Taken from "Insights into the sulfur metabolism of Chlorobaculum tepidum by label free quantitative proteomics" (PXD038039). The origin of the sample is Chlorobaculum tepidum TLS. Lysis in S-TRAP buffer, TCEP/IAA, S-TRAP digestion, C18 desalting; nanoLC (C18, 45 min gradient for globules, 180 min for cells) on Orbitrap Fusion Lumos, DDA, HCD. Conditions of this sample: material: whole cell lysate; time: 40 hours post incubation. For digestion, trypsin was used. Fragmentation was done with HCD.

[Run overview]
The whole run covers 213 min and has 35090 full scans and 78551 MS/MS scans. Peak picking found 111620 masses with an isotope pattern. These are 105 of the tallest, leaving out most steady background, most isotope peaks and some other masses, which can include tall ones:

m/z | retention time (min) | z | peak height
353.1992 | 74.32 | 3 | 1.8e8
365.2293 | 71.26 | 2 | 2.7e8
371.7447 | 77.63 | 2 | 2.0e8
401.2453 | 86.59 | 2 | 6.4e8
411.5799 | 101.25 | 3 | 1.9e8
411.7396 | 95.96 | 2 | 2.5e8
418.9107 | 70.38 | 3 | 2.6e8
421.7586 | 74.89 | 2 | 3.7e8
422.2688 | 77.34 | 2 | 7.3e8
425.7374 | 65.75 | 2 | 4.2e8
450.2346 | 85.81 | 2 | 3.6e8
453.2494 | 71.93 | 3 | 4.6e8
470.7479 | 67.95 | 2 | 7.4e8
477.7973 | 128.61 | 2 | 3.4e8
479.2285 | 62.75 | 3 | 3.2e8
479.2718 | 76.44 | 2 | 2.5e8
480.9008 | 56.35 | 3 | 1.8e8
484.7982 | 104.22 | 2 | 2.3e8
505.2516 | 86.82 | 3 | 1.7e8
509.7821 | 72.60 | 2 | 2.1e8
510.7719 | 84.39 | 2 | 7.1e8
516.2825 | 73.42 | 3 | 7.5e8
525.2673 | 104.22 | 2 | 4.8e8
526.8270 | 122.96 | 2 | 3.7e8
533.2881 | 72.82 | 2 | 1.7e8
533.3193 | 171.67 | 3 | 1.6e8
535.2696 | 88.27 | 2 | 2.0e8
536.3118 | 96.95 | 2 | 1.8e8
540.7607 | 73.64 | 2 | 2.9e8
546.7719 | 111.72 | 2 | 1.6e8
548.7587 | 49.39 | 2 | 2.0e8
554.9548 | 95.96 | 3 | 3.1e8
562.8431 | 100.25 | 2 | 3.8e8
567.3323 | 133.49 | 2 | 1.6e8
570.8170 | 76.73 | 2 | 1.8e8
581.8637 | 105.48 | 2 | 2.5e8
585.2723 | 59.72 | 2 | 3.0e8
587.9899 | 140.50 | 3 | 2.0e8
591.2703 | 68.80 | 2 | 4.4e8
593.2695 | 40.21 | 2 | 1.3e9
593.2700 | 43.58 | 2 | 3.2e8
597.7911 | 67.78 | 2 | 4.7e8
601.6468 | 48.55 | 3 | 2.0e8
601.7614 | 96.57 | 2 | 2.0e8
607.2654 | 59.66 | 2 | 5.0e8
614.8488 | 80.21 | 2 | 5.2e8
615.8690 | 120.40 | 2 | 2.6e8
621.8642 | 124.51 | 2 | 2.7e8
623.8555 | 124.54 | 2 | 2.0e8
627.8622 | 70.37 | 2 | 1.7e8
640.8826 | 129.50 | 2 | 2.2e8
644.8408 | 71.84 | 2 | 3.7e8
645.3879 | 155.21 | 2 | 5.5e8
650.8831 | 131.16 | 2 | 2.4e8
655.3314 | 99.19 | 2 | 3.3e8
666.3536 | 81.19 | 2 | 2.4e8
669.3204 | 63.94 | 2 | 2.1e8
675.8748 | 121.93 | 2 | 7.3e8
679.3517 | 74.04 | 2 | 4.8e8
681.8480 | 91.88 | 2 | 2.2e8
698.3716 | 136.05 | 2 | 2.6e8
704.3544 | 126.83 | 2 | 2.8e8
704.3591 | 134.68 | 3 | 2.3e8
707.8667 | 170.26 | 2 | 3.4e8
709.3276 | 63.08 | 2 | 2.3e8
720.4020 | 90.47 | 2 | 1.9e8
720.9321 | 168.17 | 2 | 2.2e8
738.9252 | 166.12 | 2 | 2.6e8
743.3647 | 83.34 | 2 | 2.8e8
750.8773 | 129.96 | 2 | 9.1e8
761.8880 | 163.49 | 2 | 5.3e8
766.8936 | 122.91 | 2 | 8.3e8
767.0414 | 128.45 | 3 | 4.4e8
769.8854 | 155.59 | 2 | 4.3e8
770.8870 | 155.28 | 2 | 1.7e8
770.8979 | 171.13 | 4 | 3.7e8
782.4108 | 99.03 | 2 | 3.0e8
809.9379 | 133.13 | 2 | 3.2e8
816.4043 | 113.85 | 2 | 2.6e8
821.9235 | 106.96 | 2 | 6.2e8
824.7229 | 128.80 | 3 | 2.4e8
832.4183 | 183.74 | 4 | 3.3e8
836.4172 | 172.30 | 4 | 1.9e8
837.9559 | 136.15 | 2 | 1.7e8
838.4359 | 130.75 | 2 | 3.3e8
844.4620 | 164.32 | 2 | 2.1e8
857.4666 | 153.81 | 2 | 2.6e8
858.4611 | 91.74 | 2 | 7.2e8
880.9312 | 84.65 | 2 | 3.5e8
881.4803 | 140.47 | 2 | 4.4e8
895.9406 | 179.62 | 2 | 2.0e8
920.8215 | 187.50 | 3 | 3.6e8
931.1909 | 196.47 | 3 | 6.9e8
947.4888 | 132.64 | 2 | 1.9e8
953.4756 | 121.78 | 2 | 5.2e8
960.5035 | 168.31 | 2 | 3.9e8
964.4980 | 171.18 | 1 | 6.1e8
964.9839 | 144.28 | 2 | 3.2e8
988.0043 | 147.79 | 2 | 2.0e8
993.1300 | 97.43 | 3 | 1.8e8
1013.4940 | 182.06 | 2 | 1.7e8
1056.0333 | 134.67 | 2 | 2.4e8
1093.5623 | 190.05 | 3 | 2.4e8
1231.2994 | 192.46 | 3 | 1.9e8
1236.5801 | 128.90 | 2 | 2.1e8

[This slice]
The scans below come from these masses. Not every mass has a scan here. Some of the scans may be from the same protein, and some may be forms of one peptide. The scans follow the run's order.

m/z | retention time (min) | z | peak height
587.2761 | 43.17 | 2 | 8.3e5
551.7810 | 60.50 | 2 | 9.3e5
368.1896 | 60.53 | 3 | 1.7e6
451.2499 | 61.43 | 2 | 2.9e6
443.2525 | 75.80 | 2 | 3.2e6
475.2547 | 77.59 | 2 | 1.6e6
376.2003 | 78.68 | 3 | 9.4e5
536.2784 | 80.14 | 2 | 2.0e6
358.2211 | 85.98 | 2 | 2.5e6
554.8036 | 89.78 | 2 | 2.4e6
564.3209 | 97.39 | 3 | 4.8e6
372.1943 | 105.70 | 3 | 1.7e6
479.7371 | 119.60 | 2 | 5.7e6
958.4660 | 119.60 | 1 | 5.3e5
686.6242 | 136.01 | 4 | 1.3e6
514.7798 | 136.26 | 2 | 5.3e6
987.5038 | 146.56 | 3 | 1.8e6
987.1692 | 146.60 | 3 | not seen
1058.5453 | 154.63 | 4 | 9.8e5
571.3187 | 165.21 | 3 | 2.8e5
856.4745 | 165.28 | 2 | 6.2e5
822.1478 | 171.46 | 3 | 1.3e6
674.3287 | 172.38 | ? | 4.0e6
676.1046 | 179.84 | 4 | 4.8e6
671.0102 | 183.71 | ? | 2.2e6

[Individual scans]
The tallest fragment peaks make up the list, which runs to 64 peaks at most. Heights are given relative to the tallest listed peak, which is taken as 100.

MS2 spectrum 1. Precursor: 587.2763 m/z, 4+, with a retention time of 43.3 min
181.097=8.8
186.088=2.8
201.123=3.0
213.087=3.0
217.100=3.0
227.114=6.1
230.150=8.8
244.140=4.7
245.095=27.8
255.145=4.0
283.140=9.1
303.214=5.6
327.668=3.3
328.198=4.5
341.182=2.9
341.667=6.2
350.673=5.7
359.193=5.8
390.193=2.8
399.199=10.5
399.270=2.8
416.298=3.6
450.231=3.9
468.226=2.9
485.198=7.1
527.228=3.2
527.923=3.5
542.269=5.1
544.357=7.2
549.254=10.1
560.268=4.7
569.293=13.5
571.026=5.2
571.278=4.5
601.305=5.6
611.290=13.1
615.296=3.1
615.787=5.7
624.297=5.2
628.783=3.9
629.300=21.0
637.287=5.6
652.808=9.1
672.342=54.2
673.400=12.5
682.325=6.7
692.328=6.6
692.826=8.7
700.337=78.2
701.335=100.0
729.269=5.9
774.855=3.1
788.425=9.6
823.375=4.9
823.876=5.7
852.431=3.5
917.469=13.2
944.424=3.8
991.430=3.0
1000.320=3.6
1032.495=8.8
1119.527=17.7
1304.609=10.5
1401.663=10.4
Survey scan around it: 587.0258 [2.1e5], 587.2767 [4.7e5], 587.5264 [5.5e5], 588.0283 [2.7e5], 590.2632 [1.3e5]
Sequence: unknown
Some peaks fit a peptide that may have been co-isolated: SRPSGGSAPM[+15.9949]PGQSDEDEQIRK (4+), giving b(2) 244.140, y(2) 303.214, y(3) 416.298, b(6) 542.269, y(4) 544.357, b(7) 629.300, y(5) 673.400, b(8) 700.337, y(6) 788.425, y(7) 917.469, b(10) 944.424, y(8) 1032.495, y(9) 1119.527, y(11) 1304.609, y(12) 1401.663

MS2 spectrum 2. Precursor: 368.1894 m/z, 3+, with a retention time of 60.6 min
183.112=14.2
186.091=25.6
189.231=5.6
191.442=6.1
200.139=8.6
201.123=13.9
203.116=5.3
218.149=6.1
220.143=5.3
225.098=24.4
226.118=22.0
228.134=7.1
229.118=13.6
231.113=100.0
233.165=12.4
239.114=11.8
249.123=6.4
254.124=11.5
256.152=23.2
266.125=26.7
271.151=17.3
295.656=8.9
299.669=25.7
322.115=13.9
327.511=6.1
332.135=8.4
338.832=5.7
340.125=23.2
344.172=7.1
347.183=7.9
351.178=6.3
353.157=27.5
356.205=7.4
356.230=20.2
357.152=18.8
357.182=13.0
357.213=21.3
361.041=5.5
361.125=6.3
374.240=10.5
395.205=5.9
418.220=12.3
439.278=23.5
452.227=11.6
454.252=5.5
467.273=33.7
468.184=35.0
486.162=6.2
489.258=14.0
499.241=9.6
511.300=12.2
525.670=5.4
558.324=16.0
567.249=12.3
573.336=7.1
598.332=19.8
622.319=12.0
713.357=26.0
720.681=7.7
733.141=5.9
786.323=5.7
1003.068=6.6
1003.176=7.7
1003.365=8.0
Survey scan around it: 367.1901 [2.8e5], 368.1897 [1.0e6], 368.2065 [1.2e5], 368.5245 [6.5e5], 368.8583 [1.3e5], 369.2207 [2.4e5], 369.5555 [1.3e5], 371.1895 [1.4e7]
Sequence: EFLDSHQVK (firm, 99%)
From: YbaK/aminoacyl-tRNA synthetase-associated domain-containing protein (CT1883, Q8KBA6)
Interpreted peaks:
249.123 → a(2)
256.152 → y(4)^2
299.669 → y(5)^2
356.230 → y(3)-18
357.182 → y(6)^2
357.213 → y(3)-17
374.240 → y(3)
511.300 → y(4)
598.332 → y(5)
713.357 → y(6)

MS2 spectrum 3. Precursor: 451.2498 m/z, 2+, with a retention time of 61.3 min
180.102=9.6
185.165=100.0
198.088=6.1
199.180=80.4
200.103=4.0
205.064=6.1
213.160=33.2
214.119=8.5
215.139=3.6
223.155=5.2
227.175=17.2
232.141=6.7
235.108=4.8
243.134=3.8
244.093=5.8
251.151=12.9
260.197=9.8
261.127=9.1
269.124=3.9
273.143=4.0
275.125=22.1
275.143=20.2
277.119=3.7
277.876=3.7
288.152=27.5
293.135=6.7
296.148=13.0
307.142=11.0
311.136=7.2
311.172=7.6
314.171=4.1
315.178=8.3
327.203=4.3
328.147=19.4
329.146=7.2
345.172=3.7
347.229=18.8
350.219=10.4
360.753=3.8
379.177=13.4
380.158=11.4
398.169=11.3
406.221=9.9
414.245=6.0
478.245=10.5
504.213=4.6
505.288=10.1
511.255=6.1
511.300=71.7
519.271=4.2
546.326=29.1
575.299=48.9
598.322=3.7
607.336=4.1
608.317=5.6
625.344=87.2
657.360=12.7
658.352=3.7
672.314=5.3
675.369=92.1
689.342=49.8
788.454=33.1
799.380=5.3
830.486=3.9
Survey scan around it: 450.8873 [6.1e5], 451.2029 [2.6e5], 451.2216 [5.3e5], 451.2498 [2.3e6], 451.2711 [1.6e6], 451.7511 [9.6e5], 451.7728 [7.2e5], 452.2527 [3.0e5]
Sequence: LVNPVM[+15.9949]GR (firm, 99%)
From: YbaK/aminoacyl-tRNA synthetase-associated domain-containing protein (CT1883, Q8KBA6)
Interpreted peaks:
185.165 → a(2)
213.160 → b(2)
232.141 → y(2)
288.152 → y(5)^2
311.172 → VNP internal
315.178 → y(3)-64
327.203 → b(3)
345.172 → y(6)^2
379.177 → y(3)
414.245 → y(4)-64
478.245 → y(4)
511.300 → y(5)-64
575.299 → y(5)
625.344 → y(6)-64
672.314 → y(6)-17
689.342 → y(6)
Likely interfering peptide: IIEAQSLK (2+), giving b(2) 227.175, y(2) 260.197, y(3) 347.229, y(5) 546.326, y(6) 675.369, y(7) 788.454

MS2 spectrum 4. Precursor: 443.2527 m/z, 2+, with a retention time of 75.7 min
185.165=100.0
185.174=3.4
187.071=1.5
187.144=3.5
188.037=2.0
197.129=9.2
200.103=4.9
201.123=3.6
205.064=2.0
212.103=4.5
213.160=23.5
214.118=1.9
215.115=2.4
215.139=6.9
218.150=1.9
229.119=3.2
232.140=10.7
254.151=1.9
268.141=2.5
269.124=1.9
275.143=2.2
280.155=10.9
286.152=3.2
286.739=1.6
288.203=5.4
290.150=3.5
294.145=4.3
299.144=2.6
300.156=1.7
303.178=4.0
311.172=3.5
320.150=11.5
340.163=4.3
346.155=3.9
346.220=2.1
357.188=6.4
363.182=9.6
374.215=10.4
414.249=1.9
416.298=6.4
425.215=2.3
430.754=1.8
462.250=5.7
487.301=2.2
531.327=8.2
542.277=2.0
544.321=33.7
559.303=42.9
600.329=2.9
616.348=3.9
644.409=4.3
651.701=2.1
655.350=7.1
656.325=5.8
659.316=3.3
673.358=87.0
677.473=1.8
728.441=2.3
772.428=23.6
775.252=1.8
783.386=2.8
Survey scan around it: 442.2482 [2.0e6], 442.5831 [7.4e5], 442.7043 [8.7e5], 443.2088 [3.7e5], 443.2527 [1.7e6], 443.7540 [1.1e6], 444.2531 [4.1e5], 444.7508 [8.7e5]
Relative to scan 3, this peptide measures about 15.99 Da lighter. Shared peaks include scan 3's b(2) and y(2). Moved by the same mass, divided by the ion's charge: scan 3's y(3) to 363.182, y(4) to 462.250, y(5) to 559.303, y(5)^2 to 280.155.
Sequence: LVNPVMGR (firm, 99%)
From: YbaK/aminoacyl-tRNA synthetase-associated domain-containing protein (CT1883, Q8KBA6)
Interpreted peaks:
185.165 → a(2)
197.129 → PV internal
212.103 → NP internal
213.160 → b(2)
214.118 → VN internal
215.115 → y(2)-17
232.140 → y(2)
280.155 → y(5)^2
311.172 → VNP internal
346.155 → y(3)-17
363.182 → y(3)
462.250 → y(4)
542.277 → y(5)-17
559.303 → y(5)
656.325 → y(6)-17

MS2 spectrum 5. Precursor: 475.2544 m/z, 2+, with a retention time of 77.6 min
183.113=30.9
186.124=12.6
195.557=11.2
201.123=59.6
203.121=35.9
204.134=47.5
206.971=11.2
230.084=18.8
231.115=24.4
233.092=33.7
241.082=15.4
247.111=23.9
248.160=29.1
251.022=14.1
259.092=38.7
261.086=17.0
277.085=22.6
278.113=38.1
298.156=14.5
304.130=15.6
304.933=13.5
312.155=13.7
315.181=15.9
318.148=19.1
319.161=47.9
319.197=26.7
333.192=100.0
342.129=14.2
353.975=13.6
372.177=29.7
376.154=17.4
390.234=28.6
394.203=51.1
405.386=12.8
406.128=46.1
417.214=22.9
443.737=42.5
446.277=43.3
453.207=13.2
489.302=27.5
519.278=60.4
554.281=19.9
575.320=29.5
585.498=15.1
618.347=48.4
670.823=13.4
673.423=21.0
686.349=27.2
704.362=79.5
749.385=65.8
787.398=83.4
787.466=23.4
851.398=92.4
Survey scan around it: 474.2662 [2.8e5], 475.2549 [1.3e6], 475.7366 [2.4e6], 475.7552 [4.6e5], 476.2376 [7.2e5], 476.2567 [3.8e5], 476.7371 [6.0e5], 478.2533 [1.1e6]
Sequence: TVMVSIDGK (firm, 99%)
From: YbaK/aminoacyl-tRNA synthetase-associated domain-containing protein (CT1883, Q8KBA6)
Interpreted peaks:
183.113 → b(2)-18
186.124 → y(2)-18
201.123 → b(2)
204.134 → y(2)
318.148 → MVS internal
319.161 → y(3)
417.214 → VMVS internal
519.278 → y(5)
618.347 → y(6)
749.385 → y(7)
Likely interfering peptide: VM[+15.9949]EELWK (2+), giving b(2) 247.111, y(2) 333.192, b(3) 376.154, y(3) 446.277, y(4) 575.320, y(5) 704.362, y(6) 851.398

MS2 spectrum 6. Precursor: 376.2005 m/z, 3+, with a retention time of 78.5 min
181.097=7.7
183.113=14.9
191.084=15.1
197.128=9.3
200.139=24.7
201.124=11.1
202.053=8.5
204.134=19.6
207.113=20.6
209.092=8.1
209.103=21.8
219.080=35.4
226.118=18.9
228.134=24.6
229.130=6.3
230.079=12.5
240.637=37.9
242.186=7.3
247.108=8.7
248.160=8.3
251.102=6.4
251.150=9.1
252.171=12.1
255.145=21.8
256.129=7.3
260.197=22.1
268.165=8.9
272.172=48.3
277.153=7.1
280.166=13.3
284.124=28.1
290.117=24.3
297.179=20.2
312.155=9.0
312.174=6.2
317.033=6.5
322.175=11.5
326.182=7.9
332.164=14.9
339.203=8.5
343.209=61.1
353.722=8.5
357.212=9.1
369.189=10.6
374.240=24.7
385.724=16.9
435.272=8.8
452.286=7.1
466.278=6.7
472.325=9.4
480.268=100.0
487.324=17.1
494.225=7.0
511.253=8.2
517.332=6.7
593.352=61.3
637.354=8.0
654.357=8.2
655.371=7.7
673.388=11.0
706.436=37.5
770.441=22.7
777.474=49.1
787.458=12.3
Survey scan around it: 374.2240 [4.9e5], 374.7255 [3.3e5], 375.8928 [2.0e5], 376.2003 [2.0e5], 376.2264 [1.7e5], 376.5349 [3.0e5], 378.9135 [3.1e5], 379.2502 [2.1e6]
Sequence: M[+15.9949]AMALLHAPR (firm, 98%)
From: YbaK/aminoacyl-tRNA synthetase-associated domain-containing protein (CT1883, Q8KBA6)
Interpreted peaks:
191.084 → a(2)
209.103 → HA internal
219.080 → b(2)
240.637 → y(4)^2
251.150 → LH internal
255.145 → y(2)-17
272.172 → y(2)
297.179 → y(5)^2
326.182 → y(3)-17
343.209 → y(3)
353.722 → y(6)^2
435.272 → ALLH internal
480.268 → y(4)
593.352 → y(5)
706.436 → y(6)
777.474 → y(7)
Likely interfering peptide: NIKPGELNLK (3+), giving b(2) 228.134, y(2) 260.197, y(3) 374.240, y(4) 487.324, y(6) 673.388, y(7) 770.441

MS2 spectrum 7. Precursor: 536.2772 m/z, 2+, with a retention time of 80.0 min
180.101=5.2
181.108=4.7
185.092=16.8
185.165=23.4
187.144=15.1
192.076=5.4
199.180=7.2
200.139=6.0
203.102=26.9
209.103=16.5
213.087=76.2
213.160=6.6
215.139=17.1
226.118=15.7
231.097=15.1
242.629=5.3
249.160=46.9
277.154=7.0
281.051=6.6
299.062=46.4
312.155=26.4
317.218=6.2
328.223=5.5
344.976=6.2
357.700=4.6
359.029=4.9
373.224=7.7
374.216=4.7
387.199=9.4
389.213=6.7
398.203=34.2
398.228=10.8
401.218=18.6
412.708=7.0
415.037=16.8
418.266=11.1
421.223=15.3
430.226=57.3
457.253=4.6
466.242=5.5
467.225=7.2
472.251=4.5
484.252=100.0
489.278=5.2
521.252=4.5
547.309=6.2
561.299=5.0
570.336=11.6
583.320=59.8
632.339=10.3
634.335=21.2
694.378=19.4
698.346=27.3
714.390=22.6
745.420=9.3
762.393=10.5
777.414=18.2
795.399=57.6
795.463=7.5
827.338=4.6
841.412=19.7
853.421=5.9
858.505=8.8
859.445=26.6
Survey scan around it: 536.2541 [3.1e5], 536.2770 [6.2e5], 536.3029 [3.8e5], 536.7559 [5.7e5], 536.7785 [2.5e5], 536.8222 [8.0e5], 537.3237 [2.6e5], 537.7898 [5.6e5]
Sequence: YLPDVPPDR (firm, 99%)
From: PASTA domain-containing protein (CT1205, Q8KD50)
Interpreted peaks:
242.629 → y(4)^2
249.160 → a(2)
277.154 → b(2)
312.155 → PDV internal
387.199 → y(3)
398.203 → y(7)^2
466.242 → y(4)-18
467.225 → y(4)-17
484.252 → y(4)
583.320 → y(5)
698.346 → y(6)
795.399 → y(7)
Likely interfering peptide: TLIIATGANAK (2+), giving b(2) 215.139, b(3) 328.223, y(6) 561.299, y(7) 632.339, y(8) 745.420, y(9) 858.505

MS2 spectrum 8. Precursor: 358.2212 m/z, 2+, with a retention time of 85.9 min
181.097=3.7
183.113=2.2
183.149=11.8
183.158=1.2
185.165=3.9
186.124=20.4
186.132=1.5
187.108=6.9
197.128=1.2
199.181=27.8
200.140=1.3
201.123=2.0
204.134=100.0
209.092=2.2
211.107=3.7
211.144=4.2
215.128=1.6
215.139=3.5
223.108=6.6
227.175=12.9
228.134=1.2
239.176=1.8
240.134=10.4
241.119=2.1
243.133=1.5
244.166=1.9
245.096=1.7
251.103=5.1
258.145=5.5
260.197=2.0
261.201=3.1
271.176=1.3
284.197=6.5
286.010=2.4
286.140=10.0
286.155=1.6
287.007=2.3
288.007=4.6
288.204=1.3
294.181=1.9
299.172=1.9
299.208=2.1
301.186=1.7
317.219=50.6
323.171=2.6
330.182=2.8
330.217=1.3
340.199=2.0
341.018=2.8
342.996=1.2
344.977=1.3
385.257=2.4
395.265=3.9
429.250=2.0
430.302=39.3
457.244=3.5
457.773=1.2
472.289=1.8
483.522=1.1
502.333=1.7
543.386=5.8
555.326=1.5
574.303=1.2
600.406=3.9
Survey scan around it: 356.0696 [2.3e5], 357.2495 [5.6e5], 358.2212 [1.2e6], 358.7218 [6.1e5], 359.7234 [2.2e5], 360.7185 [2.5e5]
Sequence: DGLLLGK (firm, 99%)
From: PASTA domain-containing protein (CT1205, Q8KD50)
Interpreted peaks:
186.124 → y(2)-18
187.108 → y(2)-17
199.181 → LL-28 internal
204.134 → y(2)
227.175 → LL internal
258.145 → a(3)
284.197 → GLL internal
286.140 → b(3)
299.208 → y(3)-18
317.219 → y(3)
430.302 → y(4)
543.386 → y(5)
600.406 → y(6)

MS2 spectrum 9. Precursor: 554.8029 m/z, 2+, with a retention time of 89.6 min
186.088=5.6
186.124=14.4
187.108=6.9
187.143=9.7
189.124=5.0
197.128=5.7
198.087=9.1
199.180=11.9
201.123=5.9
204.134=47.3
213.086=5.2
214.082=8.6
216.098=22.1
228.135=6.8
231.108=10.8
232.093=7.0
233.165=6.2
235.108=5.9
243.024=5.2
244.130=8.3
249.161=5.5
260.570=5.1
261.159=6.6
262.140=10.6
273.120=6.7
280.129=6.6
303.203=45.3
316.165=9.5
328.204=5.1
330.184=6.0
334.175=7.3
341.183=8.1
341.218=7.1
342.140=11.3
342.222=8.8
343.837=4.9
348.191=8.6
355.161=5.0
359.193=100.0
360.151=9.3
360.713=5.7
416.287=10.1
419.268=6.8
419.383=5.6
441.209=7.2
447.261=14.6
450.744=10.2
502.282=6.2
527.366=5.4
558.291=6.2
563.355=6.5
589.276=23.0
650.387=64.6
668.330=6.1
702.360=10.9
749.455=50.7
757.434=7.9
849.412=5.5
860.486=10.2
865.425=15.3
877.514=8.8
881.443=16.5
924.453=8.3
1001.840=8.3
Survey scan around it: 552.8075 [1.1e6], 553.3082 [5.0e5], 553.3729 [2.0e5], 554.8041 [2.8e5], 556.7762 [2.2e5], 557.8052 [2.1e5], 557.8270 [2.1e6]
Sequence: SGSQVSFIVGK (firm, 99%)
From: PASTA domain-containing protein (CT1205, Q8KD50)
Interpreted peaks:
186.124 → y(2)-18
187.108 → y(2)-17
204.134 → y(2)
214.082 → b(3)-18
232.093 → b(3)
273.120 → GSQ internal
303.203 → y(3)
316.165 → VSF-18 internal
330.184 → SFI-18 internal
334.175 → VSF internal
342.140 → b(4)-18
348.191 → SFI internal
360.151 → b(4)
416.287 → y(4)
441.209 → b(5)-18
447.261 → VSFI internal
502.282 → y(10)-18^2
563.355 → y(5)
650.387 → y(6)
749.455 → y(7)
860.486 → y(8)-17
877.514 → y(8)
Likely interfering peptide: SGVYLGPEMR (2+), giving b(3) 244.130, y(5) 589.276, y(6) 702.360, y(7) 865.425

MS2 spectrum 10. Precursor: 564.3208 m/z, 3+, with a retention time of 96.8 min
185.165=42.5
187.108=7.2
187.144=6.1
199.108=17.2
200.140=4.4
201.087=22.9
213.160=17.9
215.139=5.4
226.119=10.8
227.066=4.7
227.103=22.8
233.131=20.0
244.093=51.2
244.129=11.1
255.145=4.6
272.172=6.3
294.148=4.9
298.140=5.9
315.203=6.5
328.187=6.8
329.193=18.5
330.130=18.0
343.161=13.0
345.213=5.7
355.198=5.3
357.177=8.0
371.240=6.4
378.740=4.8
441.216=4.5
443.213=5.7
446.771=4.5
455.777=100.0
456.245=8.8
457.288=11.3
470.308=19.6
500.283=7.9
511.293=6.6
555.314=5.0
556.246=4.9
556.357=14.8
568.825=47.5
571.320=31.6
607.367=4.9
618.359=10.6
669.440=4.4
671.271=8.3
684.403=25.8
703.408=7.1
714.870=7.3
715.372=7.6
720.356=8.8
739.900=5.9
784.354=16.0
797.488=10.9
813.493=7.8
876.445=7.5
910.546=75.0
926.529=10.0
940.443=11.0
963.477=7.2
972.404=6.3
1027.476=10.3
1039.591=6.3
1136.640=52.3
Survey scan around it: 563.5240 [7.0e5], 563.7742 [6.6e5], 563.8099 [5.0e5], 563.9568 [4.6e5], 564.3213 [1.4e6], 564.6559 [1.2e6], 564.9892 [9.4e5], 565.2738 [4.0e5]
Sequence: VIDQVPEPGSIVKPGR (firm, 98%)
From: PASTA domain-containing protein (CT1205, Q8KD50)
Interpreted peaks:
185.165 → a(2)
199.108 → PE-28 internal
213.160 → b(2)
227.103 → PE internal
244.093 → DQ internal
328.187 → b(3)
329.193 → y(3)
343.161 → DQV internal
355.198 → PGSI internal
357.177 → IDQ internal
378.740 → y(7)^2
446.771 → y(9)-18^2
455.777 → y(9)^2
456.245 → b(4)
457.288 → y(4)
511.293 → y(10)-18^2
555.314 → b(5)
556.357 → y(5)
568.825 → y(11)^2
618.359 → y(12)^2
669.440 → y(6)
739.900 → y(14)^2
813.493 → y(8)
910.546 → y(9)
1039.591 → y(10)
1136.640 → y(11)
Likely interfering peptide: AEELIAEVPR (2+), giving b(2) 201.087, y(2) 272.172, b(3) 330.130, y(3) 371.240, b(4) 443.213, y(4) 500.283, y(5) 571.320, y(6) 684.403, y(7) 797.488, y(8) 926.529

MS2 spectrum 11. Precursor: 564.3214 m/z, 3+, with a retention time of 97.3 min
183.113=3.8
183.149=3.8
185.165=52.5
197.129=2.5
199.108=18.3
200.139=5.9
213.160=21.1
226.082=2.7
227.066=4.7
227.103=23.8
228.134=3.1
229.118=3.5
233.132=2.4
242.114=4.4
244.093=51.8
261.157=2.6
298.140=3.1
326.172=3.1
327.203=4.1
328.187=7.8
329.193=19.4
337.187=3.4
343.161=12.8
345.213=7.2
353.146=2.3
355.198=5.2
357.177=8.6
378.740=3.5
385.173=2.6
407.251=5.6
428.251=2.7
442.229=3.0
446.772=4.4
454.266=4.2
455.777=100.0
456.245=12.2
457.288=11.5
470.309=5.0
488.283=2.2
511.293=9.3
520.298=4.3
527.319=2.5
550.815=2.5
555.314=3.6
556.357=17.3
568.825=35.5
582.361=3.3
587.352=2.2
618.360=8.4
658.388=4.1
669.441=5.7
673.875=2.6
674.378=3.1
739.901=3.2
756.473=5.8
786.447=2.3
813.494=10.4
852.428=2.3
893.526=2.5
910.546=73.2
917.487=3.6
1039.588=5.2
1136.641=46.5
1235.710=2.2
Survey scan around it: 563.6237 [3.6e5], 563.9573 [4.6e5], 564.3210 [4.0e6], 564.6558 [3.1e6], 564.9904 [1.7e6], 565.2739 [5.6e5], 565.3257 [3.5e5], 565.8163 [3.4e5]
The same precursor as scan 10. Shared peaks include scan 10's y(8), y(9), y(9)^2, y(10), y(11), y(11)^2, y(12)^2 and y(14)^2.
Sequence: VIDQVPEPGSIVKPGR (firm, 99%)
From: PASTA domain-containing protein (CT1205, Q8KD50)
Interpreted peaks:
185.165 → a(2)
197.129 → VP internal
199.108 → PE-28 internal
200.139 → QV-28 internal
213.160 → b(2)
227.103 → PE internal
228.134 → QV internal
229.118 → ID internal
242.114 → PGS internal
244.093 → DQ internal
326.172 → VPE internal
328.187 → b(3)
329.193 → y(3)
343.161 → DQV internal
355.198 → PGSI internal
357.177 → IDQ internal
378.740 → y(7)^2
407.251 → y(8)^2
428.251 → a(4)
446.772 → y(9)-18^2
454.266 → PGSIV internal
455.777 → y(9)^2
456.245 → b(4)
457.288 → y(4)
511.293 → y(10)-18^2
520.298 → y(10)^2
527.319 → a(5)
555.314 → b(5)
556.357 → y(5)
568.825 → y(11)^2
582.361 → PGSIVK internal
618.360 → y(12)^2
669.441 → y(6)
673.875 → y(13)-17^2
674.378 → y(13)-17^2 13C
739.901 → y(14)^2
756.473 → y(7)
813.494 → y(8)
893.526 → y(9)-17
910.546 → y(9)
1039.588 → y(10)
1136.641 → y(11)
1235.710 → y(12)
Likely interfering peptide: ETLQAVIEAR (2+), giving y(4) 488.283, y(5) 587.352, y(6) 658.388, y(7) 786.447

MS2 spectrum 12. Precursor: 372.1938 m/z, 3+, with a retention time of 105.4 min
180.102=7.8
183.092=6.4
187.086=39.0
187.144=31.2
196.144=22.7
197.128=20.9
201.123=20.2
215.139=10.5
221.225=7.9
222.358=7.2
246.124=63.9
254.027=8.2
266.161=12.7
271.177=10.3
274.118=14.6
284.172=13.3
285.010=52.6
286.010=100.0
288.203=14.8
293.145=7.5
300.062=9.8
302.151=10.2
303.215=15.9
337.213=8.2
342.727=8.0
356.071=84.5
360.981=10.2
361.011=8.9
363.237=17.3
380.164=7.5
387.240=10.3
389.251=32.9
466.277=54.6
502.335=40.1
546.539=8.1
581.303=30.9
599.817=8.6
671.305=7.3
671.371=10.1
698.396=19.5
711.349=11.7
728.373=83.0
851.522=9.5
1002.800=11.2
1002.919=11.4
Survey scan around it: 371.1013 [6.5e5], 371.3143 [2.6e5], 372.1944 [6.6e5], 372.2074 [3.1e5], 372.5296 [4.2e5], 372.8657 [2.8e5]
Sequence: LSWFDYKR (firm, 99%)
From: YbaK/aminoacyl-tRNA synthetase-associated domain-containing protein (CT1883, Q8KBA6)
Interpreted peaks:
201.123 → b(2)
303.215 → y(2)
466.277 → y(3)
581.303 → y(4)
711.349 → y(5)-17
728.373 → y(5)

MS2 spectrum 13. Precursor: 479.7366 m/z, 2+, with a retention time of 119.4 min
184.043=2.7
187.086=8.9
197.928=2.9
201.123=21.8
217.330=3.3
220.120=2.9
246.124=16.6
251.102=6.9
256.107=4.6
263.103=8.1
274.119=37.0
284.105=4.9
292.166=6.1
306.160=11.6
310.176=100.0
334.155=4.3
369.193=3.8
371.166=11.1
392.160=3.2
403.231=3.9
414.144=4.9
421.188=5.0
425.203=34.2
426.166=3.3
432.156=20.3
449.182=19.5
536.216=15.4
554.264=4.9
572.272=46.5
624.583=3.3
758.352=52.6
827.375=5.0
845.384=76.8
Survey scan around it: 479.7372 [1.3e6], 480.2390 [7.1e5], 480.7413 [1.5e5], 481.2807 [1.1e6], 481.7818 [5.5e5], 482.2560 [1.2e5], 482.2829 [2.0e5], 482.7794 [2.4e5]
Compared with scan 12, this peptide measures about 156.10 Da lighter. Shared peaks include scan 12's b(2). Shifted by that mass: that scan's y(3) to 310.176 (y(2) here), y(4) to 425.203 (y(3) here), y(5) to 572.272 (y(4) here).
Sequence: LSWFDYK (firm, 99%)
From: YbaK/aminoacyl-tRNA synthetase-associated domain-containing protein (CT1883, Q8KBA6)
Interpreted peaks:
201.123 → b(2)
246.124 → SW-28 internal
256.107 → SW-18 internal
263.103 → FD internal
274.119 → SW internal
292.166 → y(2)-18
306.160 → WF-28 internal
310.176 → y(2)
334.155 → WF internal
369.193 → b(3)-18
371.166 → y(5)-17^2
421.188 → SWF internal
425.203 → y(3)
426.166 → FDY internal
449.182 → WFD internal
536.216 → SWFD internal
554.264 → y(4)-18
572.272 → y(4)
758.352 → y(5)
827.375 → y(6)-18
845.384 → y(6)

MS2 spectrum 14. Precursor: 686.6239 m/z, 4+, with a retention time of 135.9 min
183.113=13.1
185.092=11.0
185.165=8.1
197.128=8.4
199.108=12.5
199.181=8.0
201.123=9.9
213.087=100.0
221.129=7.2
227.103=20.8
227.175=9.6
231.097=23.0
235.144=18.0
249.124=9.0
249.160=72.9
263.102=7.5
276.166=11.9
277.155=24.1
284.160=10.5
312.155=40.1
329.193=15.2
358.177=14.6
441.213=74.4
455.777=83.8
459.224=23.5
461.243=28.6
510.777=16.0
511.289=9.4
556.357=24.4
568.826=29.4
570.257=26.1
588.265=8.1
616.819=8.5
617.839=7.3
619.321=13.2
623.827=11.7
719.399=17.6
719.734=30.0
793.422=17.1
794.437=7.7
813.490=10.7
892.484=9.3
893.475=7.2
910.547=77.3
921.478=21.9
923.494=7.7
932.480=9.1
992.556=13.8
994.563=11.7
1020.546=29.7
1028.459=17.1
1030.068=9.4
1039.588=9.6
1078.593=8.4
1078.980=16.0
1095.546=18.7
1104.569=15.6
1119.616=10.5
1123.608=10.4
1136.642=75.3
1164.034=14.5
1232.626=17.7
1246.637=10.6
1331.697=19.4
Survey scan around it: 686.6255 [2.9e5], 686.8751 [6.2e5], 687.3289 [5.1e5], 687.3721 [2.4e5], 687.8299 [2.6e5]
Compared with scan 11, this peptide measures about 1052.52 Da heavier. Shared peaks include scan 11's y(3), y(5), y(8), y(9), y(9)^2, y(10), y(11) and y(11)^2.
Sequence: YLPDVPPDRVIDQVPEPGSIVKPGR (good, 90%)
From: PASTA domain-containing protein (CT1205, Q8KD50)
Interpreted peaks:
249.160 → a(2)
277.155 → b(2)
312.155 → PDV internal
329.193 → y(3)
455.777 → y(9)^2
511.289 → y(10)-18^2
556.357 → y(5)
568.826 → y(11)^2
719.399 → y(20)^3
719.734 → y(20)^3 13C
813.490 → y(8)
910.547 → y(9)
1030.068 → y(19)^2
1039.588 → y(10)
1078.593 → y(20)^2
1119.616 → y(11)-17
1136.642 → y(11)

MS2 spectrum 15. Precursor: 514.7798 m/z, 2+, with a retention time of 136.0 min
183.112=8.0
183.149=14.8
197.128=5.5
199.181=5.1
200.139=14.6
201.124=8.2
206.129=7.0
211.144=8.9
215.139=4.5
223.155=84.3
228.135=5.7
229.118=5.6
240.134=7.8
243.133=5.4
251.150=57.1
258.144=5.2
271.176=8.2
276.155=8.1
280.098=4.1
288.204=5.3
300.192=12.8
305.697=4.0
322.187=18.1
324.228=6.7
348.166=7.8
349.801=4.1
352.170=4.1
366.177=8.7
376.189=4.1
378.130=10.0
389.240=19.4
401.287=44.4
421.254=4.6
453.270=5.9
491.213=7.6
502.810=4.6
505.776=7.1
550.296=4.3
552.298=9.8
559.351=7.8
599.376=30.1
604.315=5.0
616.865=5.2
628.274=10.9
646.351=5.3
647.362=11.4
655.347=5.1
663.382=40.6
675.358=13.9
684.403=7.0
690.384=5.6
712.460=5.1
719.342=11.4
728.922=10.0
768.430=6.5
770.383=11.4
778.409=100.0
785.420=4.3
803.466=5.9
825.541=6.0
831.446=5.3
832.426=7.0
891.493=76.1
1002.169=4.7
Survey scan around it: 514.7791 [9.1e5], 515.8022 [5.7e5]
Sequence: HLDFDLLR (firm, 99%)
From: YbaK/aminoacyl-tRNA synthetase-associated domain-containing protein (CT1883, Q8KBA6)
Interpreted peaks:
223.155 → a(2)
229.118 → LD internal
251.150 → b(2)
271.176 → y(2)-17
288.204 → y(2)
348.166 → b(3)-18
366.177 → b(3)
376.189 → LDF internal
378.130 → DFD internal
401.287 → y(3)
491.213 → LDFD internal
505.776 → precursor-18^2
628.274 → b(5)
646.351 → y(5)-17
663.382 → y(5)
778.409 → y(6)
891.493 → y(7)
Likely interfering peptide: ISNM[+15.9949]KELLPILEK (3+), giving b(2) 201.124, y(2) 276.155, y(3) 389.240, y(5) 599.376, y(6) 712.460, b(6) 719.342, y(7) 825.541, b(7) 832.426

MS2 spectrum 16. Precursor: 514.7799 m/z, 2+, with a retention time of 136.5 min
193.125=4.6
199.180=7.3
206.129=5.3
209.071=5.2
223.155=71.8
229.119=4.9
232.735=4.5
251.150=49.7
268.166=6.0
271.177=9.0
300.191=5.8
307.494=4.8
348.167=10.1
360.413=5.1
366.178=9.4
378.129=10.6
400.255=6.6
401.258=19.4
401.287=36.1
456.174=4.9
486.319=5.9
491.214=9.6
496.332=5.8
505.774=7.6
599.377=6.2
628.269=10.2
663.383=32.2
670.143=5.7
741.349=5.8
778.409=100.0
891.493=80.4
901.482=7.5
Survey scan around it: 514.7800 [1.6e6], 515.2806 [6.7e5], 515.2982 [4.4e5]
Same precursor as scan 15. Shared peaks include scan 15's b(2), b(3), b(5), y(3), y(5), y(6) and y(7).
Sequence: HLDFDLLR (firm, 99%)
From: YbaK/aminoacyl-tRNA synthetase-associated domain-containing protein (CT1883, Q8KBA6)
Interpreted peaks:
223.155 → a(2)
229.119 → LD internal
251.150 → b(2)
271.177 → y(2)-17
348.167 → b(3)-18
366.178 → b(3)
378.129 → DFD internal
401.287 → y(3)
491.214 → LDFD internal
505.774 → precursor-18^2
628.269 → b(5)
663.383 → y(5)
741.349 → b(6)
778.409 → y(6)
891.493 → y(7)

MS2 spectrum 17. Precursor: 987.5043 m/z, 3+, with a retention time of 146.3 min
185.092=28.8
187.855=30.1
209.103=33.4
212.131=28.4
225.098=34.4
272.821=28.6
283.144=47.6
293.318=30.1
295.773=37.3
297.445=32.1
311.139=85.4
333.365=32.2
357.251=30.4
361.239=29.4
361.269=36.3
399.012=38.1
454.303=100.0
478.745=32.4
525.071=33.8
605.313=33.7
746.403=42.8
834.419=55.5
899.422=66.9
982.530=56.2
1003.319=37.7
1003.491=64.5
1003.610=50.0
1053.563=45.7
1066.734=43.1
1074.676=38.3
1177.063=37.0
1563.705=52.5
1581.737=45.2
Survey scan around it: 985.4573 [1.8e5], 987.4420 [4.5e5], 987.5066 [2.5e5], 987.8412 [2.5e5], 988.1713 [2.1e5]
Sequence: YFVISHSPAYTAQDIAAAAHVSGNELVK at M+1 (tentative, 60%); or none of these (tentative, 40%)
From: YbaK/aminoacyl-tRNA synthetase-associated domain-containing protein (CT1883, Q8KBA6), if the peptide is right
Interpreted peaks:
283.144 → a(2)
311.139 → b(2)
746.403 → y(7)
834.419 → b(7)
982.530 → y(9)
1053.563 → y(10)
1563.705 → b(14)-17

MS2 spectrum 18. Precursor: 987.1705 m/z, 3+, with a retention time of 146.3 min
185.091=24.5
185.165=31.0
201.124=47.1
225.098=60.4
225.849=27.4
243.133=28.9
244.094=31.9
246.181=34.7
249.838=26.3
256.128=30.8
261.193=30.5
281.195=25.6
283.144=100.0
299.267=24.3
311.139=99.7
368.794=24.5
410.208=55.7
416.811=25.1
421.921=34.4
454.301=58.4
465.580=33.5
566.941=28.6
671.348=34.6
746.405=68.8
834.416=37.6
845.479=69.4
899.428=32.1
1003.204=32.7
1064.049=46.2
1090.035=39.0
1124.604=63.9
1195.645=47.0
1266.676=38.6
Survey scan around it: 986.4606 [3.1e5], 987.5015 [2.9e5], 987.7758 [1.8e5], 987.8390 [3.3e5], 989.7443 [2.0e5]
Sequence: YFVISHSPAYTAQDIAAAAHVSGNELVK (good, 90%)
From: YbaK/aminoacyl-tRNA synthetase-associated domain-containing protein (CT1883, Q8KBA6)
Interpreted peaks:
185.091 → SP internal
201.124 → IS internal
225.098 → SH internal
243.133 → EL internal
244.094 → QD internal
246.181 → y(2)
256.128 → SPA internal
283.144 → a(2)
311.139 → b(2)
410.208 → b(3)
746.405 → y(7)
834.416 → b(7)
845.479 → y(8)
1124.604 → y(11)
1195.645 → y(12)
1266.676 → y(13)

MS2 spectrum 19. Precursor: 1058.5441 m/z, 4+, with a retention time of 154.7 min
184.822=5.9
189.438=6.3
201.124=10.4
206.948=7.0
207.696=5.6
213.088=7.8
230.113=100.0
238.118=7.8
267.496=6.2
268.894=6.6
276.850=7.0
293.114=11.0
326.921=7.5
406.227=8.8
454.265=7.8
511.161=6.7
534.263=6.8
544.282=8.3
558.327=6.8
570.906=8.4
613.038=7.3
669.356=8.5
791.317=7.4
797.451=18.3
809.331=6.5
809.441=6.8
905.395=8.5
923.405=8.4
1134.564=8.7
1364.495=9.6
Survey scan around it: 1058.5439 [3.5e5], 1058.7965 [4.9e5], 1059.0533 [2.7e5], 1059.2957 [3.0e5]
Sequence: ISYENSDLLVPGTVVSQKPSANAM[+15.9949]VQFGRPVDITVVGNPN at M+2 (speculative, 35%); or ISYENSDLLVP[+15.9949]GTVVSQKPSANAMVQFGRPVDITVVGNPN at M+2 (speculative, 10%); or ISYENSDLLVPGTVVSQKPSANAM[+15.9949]VQFGRPVDITVVGN[+0.9840]PN at M+1 (speculative, 5%); or none of these (tentative, 50%)
From: PASTA domain-containing protein (CT1205, Q8KD50), if the peptide is right
Interpreted peaks (best match):
201.124 → b(2)
213.088 → y(2)-17
230.113 → y(2)
293.114 → YE internal
454.265 → PGTVV internal
669.356 → y(13)^2
791.317 → b(7)-18
809.331 → b(7)
905.395 → b(8)-17
1134.564 → b(10)

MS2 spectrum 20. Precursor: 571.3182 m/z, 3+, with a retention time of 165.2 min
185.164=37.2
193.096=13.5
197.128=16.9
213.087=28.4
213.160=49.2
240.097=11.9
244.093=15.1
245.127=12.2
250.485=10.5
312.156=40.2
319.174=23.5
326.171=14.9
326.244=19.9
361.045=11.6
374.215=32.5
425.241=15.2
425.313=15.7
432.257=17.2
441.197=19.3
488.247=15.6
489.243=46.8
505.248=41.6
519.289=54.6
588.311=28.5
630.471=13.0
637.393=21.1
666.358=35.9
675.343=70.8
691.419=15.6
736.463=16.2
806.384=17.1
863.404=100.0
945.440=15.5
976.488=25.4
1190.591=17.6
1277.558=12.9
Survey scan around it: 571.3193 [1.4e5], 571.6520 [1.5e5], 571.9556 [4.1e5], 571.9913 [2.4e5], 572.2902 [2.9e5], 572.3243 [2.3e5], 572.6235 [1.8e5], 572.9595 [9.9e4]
Sequence: LVIVPDVLGMSVDQAR (firm, 99%)
From: PASTA domain-containing protein (CT1205, Q8KD50)
Interpreted peaks:
185.164 → a(2)
197.128 → VP internal
213.087 → PD internal
213.160 → b(2)
244.093 → DQ internal
245.127 → y(4)^2
312.156 → VPD internal
326.244 → b(3)
374.215 → y(3)
425.241 → IVPD internal
425.313 → b(4)
489.243 → y(4)
588.311 → y(5)
637.393 → b(6)
675.343 → y(6)
736.463 → b(7)
806.384 → y(7)
863.404 → y(8)
976.488 → y(9)
1190.591 → y(11)

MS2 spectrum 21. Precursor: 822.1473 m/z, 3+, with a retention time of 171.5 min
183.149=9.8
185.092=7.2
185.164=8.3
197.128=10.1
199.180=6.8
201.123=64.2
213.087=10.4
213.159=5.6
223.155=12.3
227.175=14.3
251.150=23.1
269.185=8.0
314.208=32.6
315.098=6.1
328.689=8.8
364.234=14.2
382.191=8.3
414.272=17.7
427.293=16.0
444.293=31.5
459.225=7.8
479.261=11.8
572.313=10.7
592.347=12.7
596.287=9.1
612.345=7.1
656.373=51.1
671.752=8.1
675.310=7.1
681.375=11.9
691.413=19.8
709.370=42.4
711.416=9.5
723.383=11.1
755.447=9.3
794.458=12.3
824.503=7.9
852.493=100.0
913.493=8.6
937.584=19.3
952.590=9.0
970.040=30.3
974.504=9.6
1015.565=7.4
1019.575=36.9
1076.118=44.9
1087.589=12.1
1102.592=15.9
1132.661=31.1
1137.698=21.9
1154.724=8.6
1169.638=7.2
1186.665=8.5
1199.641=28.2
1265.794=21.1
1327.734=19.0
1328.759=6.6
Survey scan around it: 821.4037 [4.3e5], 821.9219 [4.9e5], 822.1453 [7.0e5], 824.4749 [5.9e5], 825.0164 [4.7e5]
Sequence: SIILVLNRLDKPSYPVPDLVGR (firm, 99%)
From: PASTA domain-containing protein (CT1205, Q8KD50)
Interpreted peaks:
185.092 → PS internal
185.164 → LV-28 internal
197.128 → PV internal
199.180 → II-28 internal
201.123 → b(2)
213.087 → PD internal
213.159 → LV internal
227.175 → II internal
314.208 → b(3)
328.689 → y(6)^2
427.293 → b(4)
444.293 → y(4)
656.373 → y(6)
755.447 → y(7)
852.493 → y(8)
913.493 → y(16)^2
970.040 → y(17)^2
1015.565 → y(9)
1019.575 → y(18)^2
1076.118 → y(19)^2
1102.592 → y(10)
1132.661 → y(20)^2
1137.698 → b(10)
1199.641 → y(11)
1265.794 → b(11)
1327.734 → y(12)

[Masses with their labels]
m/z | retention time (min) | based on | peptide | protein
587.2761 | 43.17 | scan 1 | not assigned | -
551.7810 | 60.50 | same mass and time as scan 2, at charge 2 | EFLDSHQVK | YbaK/aminoacyl-tRNA synthetase-associated domain-containing protein (Q8KBA6)
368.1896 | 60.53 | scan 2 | EFLDSHQVK | YbaK/aminoacyl-tRNA synthetase-associated domain-containing protein (Q8KBA6)
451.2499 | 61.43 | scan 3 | LVNPVM[+15.9949]GR | YbaK/aminoacyl-tRNA synthetase-associated domain-containing protein (Q8KBA6)
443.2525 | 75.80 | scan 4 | LVNPVMGR | YbaK/aminoacyl-tRNA synthetase-associated domain-containing protein (Q8KBA6)
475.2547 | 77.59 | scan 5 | TVMVSIDGK | YbaK/aminoacyl-tRNA synthetase-associated domain-containing protein (Q8KBA6)
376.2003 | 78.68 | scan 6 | M[+15.9949]AMALLHAPR | YbaK/aminoacyl-tRNA synthetase-associated domain-containing protein (Q8KBA6)
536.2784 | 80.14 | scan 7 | YLPDVPPDR | PASTA domain-containing protein (Q8KD50)
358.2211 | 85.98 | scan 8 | DGLLLGK | PASTA domain-containing protein (Q8KD50)
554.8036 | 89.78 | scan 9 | SGSQVSFIVGK | PASTA domain-containing protein (Q8KD50)
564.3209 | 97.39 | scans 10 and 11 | VIDQVPEPGSIVKPGR | PASTA domain-containing protein (Q8KD50)
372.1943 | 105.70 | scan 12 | LSWFDYKR | YbaK/aminoacyl-tRNA synthetase-associated domain-containing protein (Q8KBA6)
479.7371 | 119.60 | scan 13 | LSWFDYK | YbaK/aminoacyl-tRNA synthetase-associated domain-containing protein (Q8KBA6)
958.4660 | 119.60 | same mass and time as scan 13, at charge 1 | LSWFDYK | YbaK/aminoacyl-tRNA synthetase-associated domain-containing protein (Q8KBA6)
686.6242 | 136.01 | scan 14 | YLPDVPPDRVIDQVPEPGSIVKPGR | PASTA domain-containing protein (Q8KD50)
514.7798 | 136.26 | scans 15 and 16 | HLDFDLLR | YbaK/aminoacyl-tRNA synthetase-associated domain-containing protein (Q8KBA6)
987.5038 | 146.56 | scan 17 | YFVISHSPAYTAQDIAAAAHVSGNELVK at M+1 (uncertain) | YbaK/aminoacyl-tRNA synthetase-associated domain-containing protein (Q8KBA6), if the peptide is right
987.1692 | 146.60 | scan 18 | YFVISHSPAYTAQDIAAAAHVSGNELVK | YbaK/aminoacyl-tRNA synthetase-associated domain-containing protein (Q8KBA6)
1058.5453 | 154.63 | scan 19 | ISYENSDLLVPGTVVSQKPSANAM[+15.9949]VQFGRPVDITVVGNPN at M+2 (only a guess) | PASTA domain-containing protein (Q8KD50), if the peptide is right
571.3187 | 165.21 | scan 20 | LVIVPDVLGMSVDQAR | PASTA domain-containing protein (Q8KD50)
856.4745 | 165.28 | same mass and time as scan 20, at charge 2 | LVIVPDVLGMSVDQAR | PASTA domain-containing protein (Q8KD50)
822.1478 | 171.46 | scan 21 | SIILVLNRLDKPSYPVPDLVGR | PASTA domain-containing protein (Q8KD50)
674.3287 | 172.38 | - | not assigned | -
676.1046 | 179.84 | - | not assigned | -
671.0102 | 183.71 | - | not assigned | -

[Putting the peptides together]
- Scans 2, 3, 4, 5, 6, 12, 13, 15, 16 and 18: 8 peptides of YbaK/aminoacyl-tRNA synthetase-associated domain-containing protein (CT1883, Q8KBA6). These scans cover residues 8-71 and 135-150 of its 155 residues. Scan 17 may belong here too.
- Scans 7, 8, 9, 10, 11, 14, 20 and 21: 7 peptides of PASTA domain-containing protein (CT1205, Q8KD50). These scans cover residues 82-128, 174-184, 194-209 and 215-221 of its 261 residues. Scan 19 may belong here too.